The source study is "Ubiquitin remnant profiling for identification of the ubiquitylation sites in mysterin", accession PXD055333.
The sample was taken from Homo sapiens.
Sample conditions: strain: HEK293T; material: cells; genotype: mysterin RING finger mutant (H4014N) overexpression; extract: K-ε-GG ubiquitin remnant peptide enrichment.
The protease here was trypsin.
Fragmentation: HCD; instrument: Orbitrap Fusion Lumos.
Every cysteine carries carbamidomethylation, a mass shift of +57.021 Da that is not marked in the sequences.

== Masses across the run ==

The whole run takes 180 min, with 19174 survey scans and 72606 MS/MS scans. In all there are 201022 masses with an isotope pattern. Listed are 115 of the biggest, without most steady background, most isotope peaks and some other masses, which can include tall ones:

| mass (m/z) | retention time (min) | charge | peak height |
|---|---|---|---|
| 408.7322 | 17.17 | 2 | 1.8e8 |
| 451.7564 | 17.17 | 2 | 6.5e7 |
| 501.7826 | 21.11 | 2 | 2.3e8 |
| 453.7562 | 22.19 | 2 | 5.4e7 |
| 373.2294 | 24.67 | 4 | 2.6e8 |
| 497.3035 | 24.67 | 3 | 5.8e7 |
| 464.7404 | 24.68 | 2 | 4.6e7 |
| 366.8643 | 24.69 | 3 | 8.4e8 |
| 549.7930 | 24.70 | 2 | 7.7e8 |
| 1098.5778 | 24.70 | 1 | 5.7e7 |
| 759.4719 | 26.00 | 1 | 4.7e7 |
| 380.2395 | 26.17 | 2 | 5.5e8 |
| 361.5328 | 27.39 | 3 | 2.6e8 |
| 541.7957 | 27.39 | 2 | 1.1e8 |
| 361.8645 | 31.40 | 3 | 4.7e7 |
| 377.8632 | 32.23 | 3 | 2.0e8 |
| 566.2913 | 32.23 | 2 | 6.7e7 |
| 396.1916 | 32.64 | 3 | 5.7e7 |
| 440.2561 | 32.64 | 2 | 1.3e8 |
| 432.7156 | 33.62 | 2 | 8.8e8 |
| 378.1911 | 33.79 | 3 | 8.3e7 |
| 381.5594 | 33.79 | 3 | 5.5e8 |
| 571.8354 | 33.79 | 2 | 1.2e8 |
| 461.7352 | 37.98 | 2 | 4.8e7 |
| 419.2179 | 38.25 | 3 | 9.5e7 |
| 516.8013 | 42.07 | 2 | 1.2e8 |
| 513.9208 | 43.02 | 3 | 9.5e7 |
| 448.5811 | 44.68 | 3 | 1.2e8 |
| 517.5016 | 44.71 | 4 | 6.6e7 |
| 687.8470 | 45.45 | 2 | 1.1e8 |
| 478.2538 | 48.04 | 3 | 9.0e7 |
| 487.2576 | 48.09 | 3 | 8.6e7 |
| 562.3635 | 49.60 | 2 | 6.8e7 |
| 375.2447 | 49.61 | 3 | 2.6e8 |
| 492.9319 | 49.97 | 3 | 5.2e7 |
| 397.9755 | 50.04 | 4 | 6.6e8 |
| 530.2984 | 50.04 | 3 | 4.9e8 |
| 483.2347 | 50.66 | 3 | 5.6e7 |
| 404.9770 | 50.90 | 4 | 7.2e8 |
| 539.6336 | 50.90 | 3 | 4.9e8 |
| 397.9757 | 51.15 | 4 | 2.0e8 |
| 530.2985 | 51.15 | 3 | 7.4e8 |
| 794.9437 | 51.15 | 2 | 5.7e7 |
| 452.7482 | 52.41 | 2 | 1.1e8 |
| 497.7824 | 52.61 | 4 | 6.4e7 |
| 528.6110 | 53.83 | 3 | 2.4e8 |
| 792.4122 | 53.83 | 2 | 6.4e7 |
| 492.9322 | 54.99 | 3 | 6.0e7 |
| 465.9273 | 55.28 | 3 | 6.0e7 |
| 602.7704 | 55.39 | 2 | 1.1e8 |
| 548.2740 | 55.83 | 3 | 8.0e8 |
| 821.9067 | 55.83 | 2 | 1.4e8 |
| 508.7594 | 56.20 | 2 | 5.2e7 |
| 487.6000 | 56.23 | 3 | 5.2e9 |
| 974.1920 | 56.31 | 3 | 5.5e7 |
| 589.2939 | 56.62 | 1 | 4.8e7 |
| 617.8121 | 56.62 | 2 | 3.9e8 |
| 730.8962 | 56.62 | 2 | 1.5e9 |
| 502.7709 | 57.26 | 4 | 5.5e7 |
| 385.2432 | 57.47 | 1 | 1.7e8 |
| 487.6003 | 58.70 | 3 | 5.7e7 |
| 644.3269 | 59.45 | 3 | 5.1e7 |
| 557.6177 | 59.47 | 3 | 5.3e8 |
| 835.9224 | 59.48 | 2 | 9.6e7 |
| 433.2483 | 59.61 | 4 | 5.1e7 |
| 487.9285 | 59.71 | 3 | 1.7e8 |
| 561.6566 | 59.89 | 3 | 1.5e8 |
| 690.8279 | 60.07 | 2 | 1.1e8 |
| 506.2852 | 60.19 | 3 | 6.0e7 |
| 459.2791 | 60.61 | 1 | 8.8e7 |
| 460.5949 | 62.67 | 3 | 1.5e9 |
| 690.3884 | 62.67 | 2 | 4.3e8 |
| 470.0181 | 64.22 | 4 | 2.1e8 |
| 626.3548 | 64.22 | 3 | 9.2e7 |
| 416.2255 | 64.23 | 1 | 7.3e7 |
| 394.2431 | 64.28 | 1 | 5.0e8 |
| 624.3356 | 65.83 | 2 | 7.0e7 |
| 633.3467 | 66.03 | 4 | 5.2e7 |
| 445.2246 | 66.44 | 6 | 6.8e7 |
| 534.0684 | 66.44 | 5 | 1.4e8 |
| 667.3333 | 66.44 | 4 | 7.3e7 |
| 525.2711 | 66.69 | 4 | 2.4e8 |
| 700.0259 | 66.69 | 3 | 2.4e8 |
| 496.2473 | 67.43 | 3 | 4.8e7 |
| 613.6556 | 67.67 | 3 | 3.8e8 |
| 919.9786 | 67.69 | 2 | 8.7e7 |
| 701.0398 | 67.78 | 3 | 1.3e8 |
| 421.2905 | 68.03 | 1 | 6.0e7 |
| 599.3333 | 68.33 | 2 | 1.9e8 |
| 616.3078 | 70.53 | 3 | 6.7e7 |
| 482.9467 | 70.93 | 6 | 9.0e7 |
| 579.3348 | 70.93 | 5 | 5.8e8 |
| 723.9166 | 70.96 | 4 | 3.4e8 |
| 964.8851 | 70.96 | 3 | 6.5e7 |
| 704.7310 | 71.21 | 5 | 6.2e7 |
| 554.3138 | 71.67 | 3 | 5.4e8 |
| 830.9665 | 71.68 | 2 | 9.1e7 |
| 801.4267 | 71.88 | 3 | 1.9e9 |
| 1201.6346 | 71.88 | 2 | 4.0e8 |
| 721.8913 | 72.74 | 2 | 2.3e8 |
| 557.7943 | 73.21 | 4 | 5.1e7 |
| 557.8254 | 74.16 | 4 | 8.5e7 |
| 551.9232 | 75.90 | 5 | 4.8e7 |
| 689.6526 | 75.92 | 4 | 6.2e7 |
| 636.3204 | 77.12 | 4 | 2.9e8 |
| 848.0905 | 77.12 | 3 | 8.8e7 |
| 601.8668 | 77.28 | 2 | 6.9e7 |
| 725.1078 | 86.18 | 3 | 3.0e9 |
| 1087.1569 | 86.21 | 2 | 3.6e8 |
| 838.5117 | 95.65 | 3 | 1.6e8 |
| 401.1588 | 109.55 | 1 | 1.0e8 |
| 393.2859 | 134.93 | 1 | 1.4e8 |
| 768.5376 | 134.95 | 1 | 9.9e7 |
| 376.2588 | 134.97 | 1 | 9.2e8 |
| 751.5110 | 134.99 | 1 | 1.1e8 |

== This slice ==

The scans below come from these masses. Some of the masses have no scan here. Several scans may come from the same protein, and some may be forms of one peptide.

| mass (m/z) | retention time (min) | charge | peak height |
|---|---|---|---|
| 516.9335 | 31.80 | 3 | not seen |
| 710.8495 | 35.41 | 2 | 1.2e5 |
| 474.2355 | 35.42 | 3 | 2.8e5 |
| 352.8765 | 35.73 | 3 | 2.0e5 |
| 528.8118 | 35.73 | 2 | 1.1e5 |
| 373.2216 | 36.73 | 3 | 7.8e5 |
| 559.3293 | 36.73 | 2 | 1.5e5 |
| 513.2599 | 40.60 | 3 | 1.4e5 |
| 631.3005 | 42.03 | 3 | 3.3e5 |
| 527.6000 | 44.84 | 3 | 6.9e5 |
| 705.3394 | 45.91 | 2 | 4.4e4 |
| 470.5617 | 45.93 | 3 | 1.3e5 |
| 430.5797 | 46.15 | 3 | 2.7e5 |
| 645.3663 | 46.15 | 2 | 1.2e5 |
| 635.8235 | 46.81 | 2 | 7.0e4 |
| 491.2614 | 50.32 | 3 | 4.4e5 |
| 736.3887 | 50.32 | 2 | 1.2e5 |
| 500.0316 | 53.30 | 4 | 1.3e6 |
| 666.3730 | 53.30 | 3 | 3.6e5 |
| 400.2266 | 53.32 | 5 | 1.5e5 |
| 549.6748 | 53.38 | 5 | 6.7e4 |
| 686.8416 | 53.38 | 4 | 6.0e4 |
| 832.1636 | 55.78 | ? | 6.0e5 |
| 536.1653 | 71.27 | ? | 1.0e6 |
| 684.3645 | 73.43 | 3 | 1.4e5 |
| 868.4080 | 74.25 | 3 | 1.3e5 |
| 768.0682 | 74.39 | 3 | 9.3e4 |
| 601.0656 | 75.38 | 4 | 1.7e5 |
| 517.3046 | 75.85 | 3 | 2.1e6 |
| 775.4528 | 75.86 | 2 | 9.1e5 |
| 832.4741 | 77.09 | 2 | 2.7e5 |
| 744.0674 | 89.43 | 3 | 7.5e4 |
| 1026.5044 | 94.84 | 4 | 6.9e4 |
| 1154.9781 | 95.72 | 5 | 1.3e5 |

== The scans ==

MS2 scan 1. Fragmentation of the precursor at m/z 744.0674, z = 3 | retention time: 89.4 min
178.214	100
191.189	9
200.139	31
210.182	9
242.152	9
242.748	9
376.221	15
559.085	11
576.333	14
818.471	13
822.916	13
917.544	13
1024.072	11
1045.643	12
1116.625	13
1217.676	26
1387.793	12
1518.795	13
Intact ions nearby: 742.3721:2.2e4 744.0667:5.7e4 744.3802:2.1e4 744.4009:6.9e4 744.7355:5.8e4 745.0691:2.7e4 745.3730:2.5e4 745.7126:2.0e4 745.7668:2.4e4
Putative peptide: NLQEQVMAVTAQVK(gg)SLTQK (prob. 90%)
Peak labels:
mz,ion
200.14,a2
242.15,int. LQ
376.22,y3
576.33,y5
818.47,y6
917.54,y7
1116.63,y9
1217.68,y10
1387.79,y12

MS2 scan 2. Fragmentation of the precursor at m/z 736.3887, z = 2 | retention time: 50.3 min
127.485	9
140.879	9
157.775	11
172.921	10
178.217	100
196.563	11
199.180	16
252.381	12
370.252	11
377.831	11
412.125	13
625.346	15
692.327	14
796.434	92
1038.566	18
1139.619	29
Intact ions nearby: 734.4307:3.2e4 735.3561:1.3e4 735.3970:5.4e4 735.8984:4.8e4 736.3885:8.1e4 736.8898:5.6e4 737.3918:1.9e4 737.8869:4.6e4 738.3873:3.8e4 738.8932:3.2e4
Putative peptide: FGQTK(gg)PVYVYR (prob. 90%)
Peak labels:
mz,ion
625.35,y9-H2O²⁺
796.43,y6
1038.57,y7
1139.62,y8

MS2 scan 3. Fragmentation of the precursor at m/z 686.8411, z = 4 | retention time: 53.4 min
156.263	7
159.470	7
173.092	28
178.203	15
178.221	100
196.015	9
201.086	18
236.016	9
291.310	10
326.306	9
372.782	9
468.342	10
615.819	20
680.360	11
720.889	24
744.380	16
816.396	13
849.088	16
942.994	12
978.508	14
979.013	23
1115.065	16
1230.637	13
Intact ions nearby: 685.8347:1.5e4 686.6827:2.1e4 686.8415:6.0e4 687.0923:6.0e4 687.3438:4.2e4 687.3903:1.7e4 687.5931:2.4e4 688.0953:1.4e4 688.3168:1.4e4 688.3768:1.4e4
Putative peptide: AEDSICLADSK(gg)PLPHQNVTNHVGK (prob. 90%)
Peak labels:
mz,ion
173.09,a2
201.09,b2
615.82,y11²⁺
720.89,y13²⁺
942.99,y16²⁺
978.51,y17²⁺
979.01,y17²⁺ 13C
1115.07,y19²⁺
1230.64,y11

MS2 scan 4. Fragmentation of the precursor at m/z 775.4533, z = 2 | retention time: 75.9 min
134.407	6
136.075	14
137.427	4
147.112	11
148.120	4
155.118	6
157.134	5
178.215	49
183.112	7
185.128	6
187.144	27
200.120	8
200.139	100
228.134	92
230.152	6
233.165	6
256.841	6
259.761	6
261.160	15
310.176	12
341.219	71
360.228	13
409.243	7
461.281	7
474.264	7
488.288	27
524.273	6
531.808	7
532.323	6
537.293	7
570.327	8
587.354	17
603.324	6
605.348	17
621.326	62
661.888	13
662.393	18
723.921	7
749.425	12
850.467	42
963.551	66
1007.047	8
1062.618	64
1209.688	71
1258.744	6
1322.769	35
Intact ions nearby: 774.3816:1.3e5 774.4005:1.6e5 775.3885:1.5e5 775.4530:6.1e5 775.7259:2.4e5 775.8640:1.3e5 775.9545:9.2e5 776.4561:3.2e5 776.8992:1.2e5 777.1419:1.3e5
Putative peptide: NILFVITKPDVYK (prob. 99%)
Peak labels:
mz,ion
136.08,immonium Y
147.11,y1
200.14,a2
228.13,b2
233.17,int. LF-CO
261.16,int. LF
310.18,y2
341.22,b3
360.23,int. LFV
409.24,y3
488.29,b4
524.27,y4
531.81,y9²⁺
570.33,b5-NH3
587.35,b5
605.35,y10²⁺
621.33,y5
661.89,y11²⁺
662.39,y11²⁺ 13C
749.43,y6
850.47,y7
963.55,y8
1062.62,y9
1209.69,y10
1322.77,y11

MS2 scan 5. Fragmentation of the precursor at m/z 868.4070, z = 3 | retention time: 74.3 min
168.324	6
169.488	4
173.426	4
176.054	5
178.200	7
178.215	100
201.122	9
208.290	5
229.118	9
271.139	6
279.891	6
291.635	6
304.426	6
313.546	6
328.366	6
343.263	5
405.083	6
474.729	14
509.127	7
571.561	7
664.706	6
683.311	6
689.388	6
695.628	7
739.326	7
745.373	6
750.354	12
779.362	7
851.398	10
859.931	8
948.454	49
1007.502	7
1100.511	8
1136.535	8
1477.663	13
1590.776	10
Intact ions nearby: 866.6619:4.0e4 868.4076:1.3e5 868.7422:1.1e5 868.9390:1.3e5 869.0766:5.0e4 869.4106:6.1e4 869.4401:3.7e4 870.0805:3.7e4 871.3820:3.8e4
Putative peptide: DILK(gg)EM(ox)FPYEASTPTGISASCR (prob. 90%)
Peak labels:
mz,ion
201.12,a2
229.12,b2
474.73,y9²⁺
750.35,y7
851.40,y8
948.45,y9
1136.54,y11

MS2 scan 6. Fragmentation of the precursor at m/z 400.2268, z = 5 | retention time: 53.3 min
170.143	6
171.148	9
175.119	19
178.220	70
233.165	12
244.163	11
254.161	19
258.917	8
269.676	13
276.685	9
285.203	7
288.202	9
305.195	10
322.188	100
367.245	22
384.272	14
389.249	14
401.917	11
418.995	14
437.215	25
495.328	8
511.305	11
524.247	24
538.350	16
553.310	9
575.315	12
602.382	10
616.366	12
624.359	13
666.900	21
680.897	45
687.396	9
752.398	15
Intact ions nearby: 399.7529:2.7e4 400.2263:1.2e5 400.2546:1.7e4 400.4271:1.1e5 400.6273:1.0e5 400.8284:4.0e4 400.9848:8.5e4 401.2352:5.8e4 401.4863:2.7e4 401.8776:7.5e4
Putative peptide: RPIK(gg)GAAGRPLELSDFR (prob. 99%)
Peak labels:
mz,ion
175.12,y1
254.16,b2
305.20,b4²⁺
322.19,y2
367.25,b3
437.22,y3
511.31,b9²⁺
524.25,y4
616.37,b11²⁺
680.90,b12²⁺

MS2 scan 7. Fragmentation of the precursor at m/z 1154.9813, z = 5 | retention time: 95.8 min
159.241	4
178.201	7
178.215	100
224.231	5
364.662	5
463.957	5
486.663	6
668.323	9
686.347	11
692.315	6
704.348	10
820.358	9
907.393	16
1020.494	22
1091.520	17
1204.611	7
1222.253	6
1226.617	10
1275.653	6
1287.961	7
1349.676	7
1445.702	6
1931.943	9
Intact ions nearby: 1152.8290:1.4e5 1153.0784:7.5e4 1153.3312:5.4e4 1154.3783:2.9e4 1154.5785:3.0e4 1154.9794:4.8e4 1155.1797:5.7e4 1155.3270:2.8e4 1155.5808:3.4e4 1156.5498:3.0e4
Putative peptide: unassigned

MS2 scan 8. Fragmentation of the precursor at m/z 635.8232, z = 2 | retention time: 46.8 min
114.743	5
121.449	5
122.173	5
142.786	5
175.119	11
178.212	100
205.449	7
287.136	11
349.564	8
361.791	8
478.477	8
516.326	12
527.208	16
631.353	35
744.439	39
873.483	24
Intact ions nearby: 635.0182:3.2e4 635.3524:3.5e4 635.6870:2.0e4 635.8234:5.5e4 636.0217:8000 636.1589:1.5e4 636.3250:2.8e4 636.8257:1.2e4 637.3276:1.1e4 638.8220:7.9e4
Putative peptide: (pyro)-QASQELDVK(gg)R (prob. 99%)
Peak labels:
mz,ion
175.12,y1
287.14,int. ASQ
516.33,y3
527.21,b5
631.35,y4
744.44,y5
873.48,y6

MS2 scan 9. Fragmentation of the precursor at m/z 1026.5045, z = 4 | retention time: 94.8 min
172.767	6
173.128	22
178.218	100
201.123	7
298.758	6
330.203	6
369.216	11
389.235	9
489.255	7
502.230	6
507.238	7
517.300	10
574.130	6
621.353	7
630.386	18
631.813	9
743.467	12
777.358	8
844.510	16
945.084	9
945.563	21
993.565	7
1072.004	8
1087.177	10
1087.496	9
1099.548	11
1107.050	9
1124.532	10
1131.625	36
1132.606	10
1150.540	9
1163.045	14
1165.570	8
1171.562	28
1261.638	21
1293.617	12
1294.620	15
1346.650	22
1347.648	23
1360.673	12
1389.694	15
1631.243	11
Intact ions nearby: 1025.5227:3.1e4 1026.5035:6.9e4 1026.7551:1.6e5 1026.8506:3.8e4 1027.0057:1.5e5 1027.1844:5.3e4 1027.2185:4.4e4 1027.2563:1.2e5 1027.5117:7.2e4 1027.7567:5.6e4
Putative peptide: SISVCQK(gg)ELNTLCSELHVEPFQEEGETTILQLEK (prob. 90%)
Peak labels:
mz,ion
173.13,a2
201.12,b2
369.22,b4-H2O
389.24,y3
502.23,int. EPFQ
517.30,y4
630.39,y5
743.47,y6
844.51,y7
945.56,y8
1087.18,b27³⁺
1107.05,b18²⁺
1131.63,y10
1163.05,b19-NH3²⁺
1171.56,b19²⁺
1293.62,b21²⁺
1389.69,y12

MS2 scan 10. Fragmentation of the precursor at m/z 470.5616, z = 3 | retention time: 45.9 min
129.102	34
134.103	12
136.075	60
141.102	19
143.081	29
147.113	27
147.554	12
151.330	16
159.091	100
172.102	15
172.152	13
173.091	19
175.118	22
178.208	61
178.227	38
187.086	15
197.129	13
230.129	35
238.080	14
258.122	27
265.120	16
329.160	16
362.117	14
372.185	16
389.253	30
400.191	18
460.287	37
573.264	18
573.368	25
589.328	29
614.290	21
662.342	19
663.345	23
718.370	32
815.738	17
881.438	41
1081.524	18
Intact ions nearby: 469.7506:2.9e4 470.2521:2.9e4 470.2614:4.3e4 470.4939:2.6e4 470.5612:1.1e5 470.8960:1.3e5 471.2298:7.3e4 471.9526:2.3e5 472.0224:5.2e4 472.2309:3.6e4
Putative peptide: AAWAEYEAEK(gg)K (prob. 98%)
Peak labels:
mz,ion
129.10,y1-H2O
136.08,immonium Y
143.08,b2
147.11,y1
159.09,immonium W
230.13,int. AW-CO
258.12,int. AW
329.16,b3
372.19,int. EK(gg)
389.25,y2
400.19,b4
589.33,y4
718.37,y5
881.44,y6
1081.52,y8

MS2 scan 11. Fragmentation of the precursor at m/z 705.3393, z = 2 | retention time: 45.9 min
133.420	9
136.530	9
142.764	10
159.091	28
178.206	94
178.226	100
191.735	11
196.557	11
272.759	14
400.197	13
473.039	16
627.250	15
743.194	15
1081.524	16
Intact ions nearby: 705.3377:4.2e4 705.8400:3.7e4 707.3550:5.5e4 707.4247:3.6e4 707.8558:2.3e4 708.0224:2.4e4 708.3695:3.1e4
Putative peptide: AAWAEYEAEK(gg)K (prob. 55%)
Peak labels:
mz,ion
159.09,immonium W
400.20,b4
1081.52,y8

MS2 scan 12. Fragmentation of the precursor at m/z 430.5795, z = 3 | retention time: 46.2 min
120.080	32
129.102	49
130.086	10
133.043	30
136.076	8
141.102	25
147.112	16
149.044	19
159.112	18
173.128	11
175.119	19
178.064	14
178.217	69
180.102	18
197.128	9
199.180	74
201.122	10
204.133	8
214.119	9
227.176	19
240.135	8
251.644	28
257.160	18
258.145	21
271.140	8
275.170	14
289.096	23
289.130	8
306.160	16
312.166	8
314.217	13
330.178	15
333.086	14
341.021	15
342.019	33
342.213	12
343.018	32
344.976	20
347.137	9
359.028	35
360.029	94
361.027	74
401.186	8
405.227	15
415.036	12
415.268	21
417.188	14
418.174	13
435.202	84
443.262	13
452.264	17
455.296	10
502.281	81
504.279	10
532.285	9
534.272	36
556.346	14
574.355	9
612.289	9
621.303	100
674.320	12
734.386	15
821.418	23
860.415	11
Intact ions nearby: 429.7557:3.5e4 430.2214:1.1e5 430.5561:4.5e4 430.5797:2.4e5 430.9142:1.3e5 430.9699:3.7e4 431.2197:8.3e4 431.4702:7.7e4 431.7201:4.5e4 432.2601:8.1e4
Putative peptide: LIK(gg)SISVCQK (prob. 99%)
Peak labels:
mz,ion
129.10,y1-H2O
130.09,y1-NH3
133.04,immonium C(cam)
147.11,y1
199.18,a2
227.18,b2
257.16,y2-H2O
258.15,y2-NH3
275.17,y2
347.14,int. SVC
417.19,y3-H2O
418.17,y3-NH3
435.20,y3
443.26,int. IK(gg)S
532.29,y8²⁺
534.27,y4
556.35,b4
621.30,y5
734.39,y6
821.42,y7

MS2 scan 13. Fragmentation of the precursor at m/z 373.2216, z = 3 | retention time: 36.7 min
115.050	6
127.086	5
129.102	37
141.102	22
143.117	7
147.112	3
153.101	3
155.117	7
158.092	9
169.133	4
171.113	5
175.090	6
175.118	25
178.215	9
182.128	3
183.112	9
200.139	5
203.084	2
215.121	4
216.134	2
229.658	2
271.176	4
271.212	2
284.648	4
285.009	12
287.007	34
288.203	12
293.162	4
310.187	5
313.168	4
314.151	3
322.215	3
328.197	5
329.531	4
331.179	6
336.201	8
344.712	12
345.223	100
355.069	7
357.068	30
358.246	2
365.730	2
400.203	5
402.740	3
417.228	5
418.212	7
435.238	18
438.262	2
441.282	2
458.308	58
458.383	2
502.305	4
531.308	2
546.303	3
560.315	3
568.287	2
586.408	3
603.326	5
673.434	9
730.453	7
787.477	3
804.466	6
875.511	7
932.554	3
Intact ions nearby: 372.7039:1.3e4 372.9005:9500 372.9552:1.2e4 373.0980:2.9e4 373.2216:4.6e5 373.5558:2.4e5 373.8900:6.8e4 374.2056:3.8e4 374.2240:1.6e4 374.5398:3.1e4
Putative peptide: KAMSK(gg)LGLR (prob. 99%)
Peak labels:
mz,ion
143.12,int. LG-CO
158.09,y1-NH3
171.11,int. LG
175.09,int. AM-CO
175.12,y1
182.13,b2-H2O
183.11,b2-NH3
200.14,b2
203.08,int. AM
229.66,y4²⁺
271.18,y2-NH3
288.20,y2
313.17,b3-H2O
314.15,b3-NH3
328.20,y3-NH3
331.18,b3
345.22,y3
400.20,b4-H2O
418.21,b4
441.28,y4-NH3
458.31,y4
787.48,y6

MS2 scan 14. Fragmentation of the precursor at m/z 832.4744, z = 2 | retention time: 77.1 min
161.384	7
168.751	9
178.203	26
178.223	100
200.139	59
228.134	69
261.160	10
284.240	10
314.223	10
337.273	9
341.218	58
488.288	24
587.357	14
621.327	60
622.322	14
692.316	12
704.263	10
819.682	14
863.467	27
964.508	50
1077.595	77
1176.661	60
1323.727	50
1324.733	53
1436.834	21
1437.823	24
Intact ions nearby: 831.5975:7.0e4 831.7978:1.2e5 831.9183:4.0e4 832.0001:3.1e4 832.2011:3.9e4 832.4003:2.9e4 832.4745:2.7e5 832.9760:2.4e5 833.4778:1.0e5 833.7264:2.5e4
Relative to scan 4, this peptide measures about 114.04 Da heavier. The peaks in common include that scan's b2, b3, b4, b5 and y5. Shifted by that mass: scan 4's y6 to 863.47, y7 to 964.51, y8 to 1077.60, y9 to 1176.66, y10 to 1323.73.
Putative peptide: NILFVITK(gg)PDVYK (prob. 99%)
Peak labels:
mz,ion
200.14,a2
228.13,b2
261.16,int. LF
341.22,b3
488.29,b4
587.36,b5
621.33,y5
863.47,y6
964.51,y7
1077.60,y8
1176.66,y9
1323.73,y10
1324.73,y10 13C
1436.83,y11

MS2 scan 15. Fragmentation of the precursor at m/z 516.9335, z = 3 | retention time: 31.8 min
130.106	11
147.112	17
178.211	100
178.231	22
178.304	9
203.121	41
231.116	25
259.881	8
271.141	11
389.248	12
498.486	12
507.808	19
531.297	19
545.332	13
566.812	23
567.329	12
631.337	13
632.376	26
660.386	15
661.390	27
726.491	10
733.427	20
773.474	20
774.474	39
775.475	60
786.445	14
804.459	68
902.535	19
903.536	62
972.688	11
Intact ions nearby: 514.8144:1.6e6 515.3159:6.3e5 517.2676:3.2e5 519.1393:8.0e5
Putative peptide: EGTEASASKGLEK(gg)K (prob. 75%); alternatively EGTEASASKGLEKK(gg) (prob. 10%)
The peaks do not settle the modification site.
Peak labels (best match):
mz,ion
147.11,y1
389.25,y2
531.30,y9²⁺
566.81,y10²⁺
631.34,y11²⁺

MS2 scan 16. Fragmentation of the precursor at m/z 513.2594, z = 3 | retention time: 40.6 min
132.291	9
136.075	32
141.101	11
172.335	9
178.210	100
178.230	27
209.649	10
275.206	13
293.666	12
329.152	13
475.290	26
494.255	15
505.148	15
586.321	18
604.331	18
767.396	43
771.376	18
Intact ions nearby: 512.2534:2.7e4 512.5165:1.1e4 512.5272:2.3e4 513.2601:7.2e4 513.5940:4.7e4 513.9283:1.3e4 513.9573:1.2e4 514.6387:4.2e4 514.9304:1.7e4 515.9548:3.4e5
Putative peptide: K(gg)AAWAEYEAEKK (prob. 90%)
Peak labels:
mz,ion
136.08,immonium Y
275.21,y2
293.67,y5-H2O²⁺
475.29,y4
586.32,y5-H2O
604.33,y5
767.40,y6
771.38,b6

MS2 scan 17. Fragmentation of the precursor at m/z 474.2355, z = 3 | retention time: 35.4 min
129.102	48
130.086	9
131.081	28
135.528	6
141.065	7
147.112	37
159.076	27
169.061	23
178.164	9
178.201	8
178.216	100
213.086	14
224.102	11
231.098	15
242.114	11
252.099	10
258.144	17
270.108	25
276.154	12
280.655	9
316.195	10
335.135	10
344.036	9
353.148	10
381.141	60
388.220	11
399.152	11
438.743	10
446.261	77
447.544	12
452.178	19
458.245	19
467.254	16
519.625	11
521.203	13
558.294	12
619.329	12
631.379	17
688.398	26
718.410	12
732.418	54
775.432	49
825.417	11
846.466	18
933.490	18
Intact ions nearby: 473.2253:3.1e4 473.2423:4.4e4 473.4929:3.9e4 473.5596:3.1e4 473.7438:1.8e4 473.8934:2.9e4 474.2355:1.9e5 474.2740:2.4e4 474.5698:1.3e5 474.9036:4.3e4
Putative peptide: EGTEASASK(gg)GLEK (prob. 99%)
Peak labels:
mz,ion
129.10,y1-H2O
130.09,y1-NH3
147.11,y1
159.08,a2
169.06,b2-H2O
213.09,int. TE-H2O
231.10,int. TE
258.14,y2-H2O
270.11,b3-H2O
276.15,y2
388.22,y6²⁺
399.15,b4-H2O
446.26,y4
458.25,y8-H2O²⁺
467.25,y8²⁺
558.29,y10-H2O²⁺
688.40,y5
775.43,y6
846.47,y7
933.49,y8

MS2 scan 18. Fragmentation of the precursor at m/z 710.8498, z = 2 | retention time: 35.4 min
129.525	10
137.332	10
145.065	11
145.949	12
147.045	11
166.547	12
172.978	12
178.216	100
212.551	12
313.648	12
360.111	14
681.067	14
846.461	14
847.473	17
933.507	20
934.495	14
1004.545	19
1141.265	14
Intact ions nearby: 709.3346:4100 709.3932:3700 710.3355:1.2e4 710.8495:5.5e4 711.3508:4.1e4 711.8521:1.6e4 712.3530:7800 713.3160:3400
Putative peptide: EGTEASASK(gg)GLEK (prob. 55%); alternatively EGTEASASKGLEK(gg) (prob. 30%)
The peaks do not settle the modification site.
Peak labels (best match):
mz,ion
846.46,y7
933.51,y8
1004.55,y9

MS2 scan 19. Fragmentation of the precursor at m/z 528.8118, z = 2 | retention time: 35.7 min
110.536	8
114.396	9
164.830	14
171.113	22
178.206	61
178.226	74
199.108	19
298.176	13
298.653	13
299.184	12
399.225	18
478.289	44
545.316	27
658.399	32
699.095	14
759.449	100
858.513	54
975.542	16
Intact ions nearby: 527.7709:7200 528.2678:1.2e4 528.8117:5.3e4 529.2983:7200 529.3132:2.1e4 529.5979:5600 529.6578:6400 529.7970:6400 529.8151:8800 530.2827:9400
Putative peptide: TPVTLK(gg)QR (prob. 99%)
Peak labels:
mz,ion
171.11,a2
199.11,b2
298.18,b3
399.23,b4
478.29,y7²⁺
545.32,y3
658.40,y4
759.45,y5
858.51,y6

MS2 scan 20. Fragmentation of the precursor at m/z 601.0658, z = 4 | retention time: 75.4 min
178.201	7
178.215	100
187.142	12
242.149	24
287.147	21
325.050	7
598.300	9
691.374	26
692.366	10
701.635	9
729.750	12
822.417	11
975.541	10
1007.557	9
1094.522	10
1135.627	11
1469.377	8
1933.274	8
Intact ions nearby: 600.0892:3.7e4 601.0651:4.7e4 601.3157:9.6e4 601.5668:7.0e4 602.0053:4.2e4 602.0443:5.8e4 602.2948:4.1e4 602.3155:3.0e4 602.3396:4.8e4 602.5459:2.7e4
Putative peptide: LQIPEEEREAVATIMSGSK(gg)AK (prob. 60%)
Peak labels:
mz,ion
242.15,b2
598.30,b10²⁺
691.37,y6
692.37,b6-H2O
822.42,y7

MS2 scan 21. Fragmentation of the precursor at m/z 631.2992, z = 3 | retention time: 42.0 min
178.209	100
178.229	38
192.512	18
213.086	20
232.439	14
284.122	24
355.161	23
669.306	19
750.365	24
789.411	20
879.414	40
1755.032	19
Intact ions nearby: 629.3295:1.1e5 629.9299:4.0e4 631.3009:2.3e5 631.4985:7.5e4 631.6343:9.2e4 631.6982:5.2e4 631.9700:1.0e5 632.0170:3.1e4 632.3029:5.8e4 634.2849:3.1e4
Putative peptide: DPAAVTESK(gg)EGTEASASK (prob. 90%)
Peak labels:
mz,ion
213.09,b2
284.12,b3
355.16,b4
669.31,y12²⁺
750.37,y8
879.41,y9

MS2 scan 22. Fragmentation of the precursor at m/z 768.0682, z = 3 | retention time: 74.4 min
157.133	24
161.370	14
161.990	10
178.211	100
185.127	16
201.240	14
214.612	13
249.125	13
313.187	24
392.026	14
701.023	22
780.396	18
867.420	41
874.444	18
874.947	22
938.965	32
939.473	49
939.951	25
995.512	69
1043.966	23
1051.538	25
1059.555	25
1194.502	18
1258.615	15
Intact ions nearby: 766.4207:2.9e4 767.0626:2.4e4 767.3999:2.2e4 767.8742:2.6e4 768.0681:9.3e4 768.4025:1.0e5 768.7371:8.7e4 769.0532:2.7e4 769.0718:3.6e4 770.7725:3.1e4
Putative peptide: ALQLEVDRLEELK(gg)MQNMK (prob. 40%); alternatively ALQLEVDRLEELKMQNMK(gg) (prob. 15%)
The peaks do not settle the modification site.
Peak labels (best match):
mz,ion
157.13,a2
185.13,b2
313.19,b3
874.44,y13²⁺
874.95,y13²⁺ 13C
938.97,y14²⁺
939.47,y14²⁺ 13C
995.51,y15²⁺
1059.56,y16²⁺

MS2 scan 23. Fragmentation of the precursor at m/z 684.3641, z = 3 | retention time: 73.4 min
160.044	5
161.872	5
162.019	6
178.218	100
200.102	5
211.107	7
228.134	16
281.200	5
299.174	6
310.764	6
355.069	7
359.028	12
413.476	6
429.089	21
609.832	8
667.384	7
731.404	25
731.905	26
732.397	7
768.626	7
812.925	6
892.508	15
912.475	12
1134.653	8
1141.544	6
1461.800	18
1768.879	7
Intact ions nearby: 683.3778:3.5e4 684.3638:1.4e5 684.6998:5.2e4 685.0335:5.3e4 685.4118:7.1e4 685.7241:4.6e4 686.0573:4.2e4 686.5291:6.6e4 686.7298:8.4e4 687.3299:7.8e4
Putative peptide: VQAGAYPTEK(gg)GLSFLEVK (prob. 90%)
Peak labels:
mz,ion
200.10,int. AGA
211.11,b2-NH3
228.13,b2
299.17,b3
731.40,y12²⁺
731.91,y12²⁺ 13C
812.93,y13²⁺
892.51,y8
912.48,y16²⁺
1134.65,y9
1141.54,b10-H2O
1461.80,y12

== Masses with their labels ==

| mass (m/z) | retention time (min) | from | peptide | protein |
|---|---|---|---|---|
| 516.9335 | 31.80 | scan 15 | EGTEASASKGLEK(gg)K (site uncertain) | HM13 |
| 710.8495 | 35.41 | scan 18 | EGTEASASK(gg)GLEK (site uncertain) | HM13 |
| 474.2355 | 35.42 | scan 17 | EGTEASASK(gg)GLEK | HM13 |
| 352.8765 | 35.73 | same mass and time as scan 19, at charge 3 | TPVTLK(gg)QR | TMPO |
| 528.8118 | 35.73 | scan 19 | TPVTLK(gg)QR | TMPO |
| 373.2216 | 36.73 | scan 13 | KAMSK(gg)LGLR | NACA (or a close relative) |
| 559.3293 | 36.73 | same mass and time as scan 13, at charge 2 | KAMSK(gg)LGLR | NACA (or a close relative) |
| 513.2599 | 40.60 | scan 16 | K(gg)AAWAEYEAEKK | ATRX |
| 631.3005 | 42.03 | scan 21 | DPAAVTESK(gg)EGTEASASK | HM13 |
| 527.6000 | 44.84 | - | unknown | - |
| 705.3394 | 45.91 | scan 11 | AAWAEYEAEK(gg)K (uncertain) | ATRX, if the peptide is right |
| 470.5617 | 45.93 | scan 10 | AAWAEYEAEK(gg)K | ATRX |
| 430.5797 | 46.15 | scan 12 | LIK(gg)SISVCQK | PRC1 |
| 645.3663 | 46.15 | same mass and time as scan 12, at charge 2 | LIK(gg)SISVCQK | PRC1 |
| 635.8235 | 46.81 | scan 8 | (pyro)-QASQELDVK(gg)R | ATRX |
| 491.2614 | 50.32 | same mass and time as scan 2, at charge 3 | FGQTK(gg)PVYVYR | ATRX |
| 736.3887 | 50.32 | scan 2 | FGQTK(gg)PVYVYR | ATRX |
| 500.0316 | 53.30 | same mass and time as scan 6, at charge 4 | RPIK(gg)GAAGRPLELSDFR | TMPO |
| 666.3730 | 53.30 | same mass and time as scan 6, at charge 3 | RPIK(gg)GAAGRPLELSDFR | TMPO |
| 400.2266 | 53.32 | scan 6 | RPIK(gg)GAAGRPLELSDFR | TMPO |
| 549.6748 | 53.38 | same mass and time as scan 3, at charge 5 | AEDSICLADSK(gg)PLPHQNVTNHVGK | WAPL |
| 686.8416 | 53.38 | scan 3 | AEDSICLADSK(gg)PLPHQNVTNHVGK | WAPL |
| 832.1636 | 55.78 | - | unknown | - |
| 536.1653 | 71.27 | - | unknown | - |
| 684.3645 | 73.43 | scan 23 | VQAGAYPTEK(gg)GLSFLEVK | NGDN |
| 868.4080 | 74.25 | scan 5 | DILK(gg)EM(ox)FPYEASTPTGISASCR | TMPO |
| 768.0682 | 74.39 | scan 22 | ALQLEVDRLEELK(gg)MQNMK (only a guess) | PRC1, if the peptide is right |
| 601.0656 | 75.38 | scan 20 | LQIPEEEREAVATIMSGSK(gg)AK (uncertain) | PRC1, if the peptide is right |
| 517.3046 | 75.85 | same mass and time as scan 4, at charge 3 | NILFVITKPDVYK | NACA (or a close relative) |
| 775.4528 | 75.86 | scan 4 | NILFVITKPDVYK | NACA (or a close relative) |
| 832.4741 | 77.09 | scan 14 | NILFVITK(gg)PDVYK | NACA (or a close relative) |
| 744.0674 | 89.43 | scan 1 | NLQEQVMAVTAQVK(gg)SLTQK | NGDN |
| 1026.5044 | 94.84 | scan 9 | SISVCQK(gg)ELNTLCSELHVEPFQEEGETTILQLEK | PRC1 |
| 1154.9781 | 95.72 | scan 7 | unknown | - |

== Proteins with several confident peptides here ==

- Scans 1 and 23: 2 peptides of Neuroguidin (NGDN, Q8NEJ9). These scans cover residues 20-56 of its 315 residues.
- Scans 2, 8, 10 and 16: 4 peptides of Transcriptional regulator ATRX (ATRX, P46100). These scans cover residues 2154-2164, 2272-2283 and 2377-2386 of its 2492 residues. Scan 11 may belong here too.
- Scans 4, 13 and 14: 2 peptides of Nascent polypeptide-associated complex subunit alpha (NACA, Q13765). These scans cover residues 78-86 and 101-113 of its 215 residues. Each could also come from a close relative.
- Scans 5, 6 and 19: 3 peptides of Lamina-associated polypeptide 2, isoforms beta/gamma (TMPO, P42167). These scans cover residues 208-215 and 343-381 of its 454 residues.
- Scans 9 and 12: 2 peptides of Protein regulator of cytokinesis 1 (PRC1, O43663). These scans cover residues 65-101 of its 620 residues. Scans 20 and 22 may belong here too.
- Scans 15, 17, 18 and 21: 3 peptides of Signal peptide peptidase (HM13, Q8TCT9). These scans cover residues 353-375 of its 377 residues.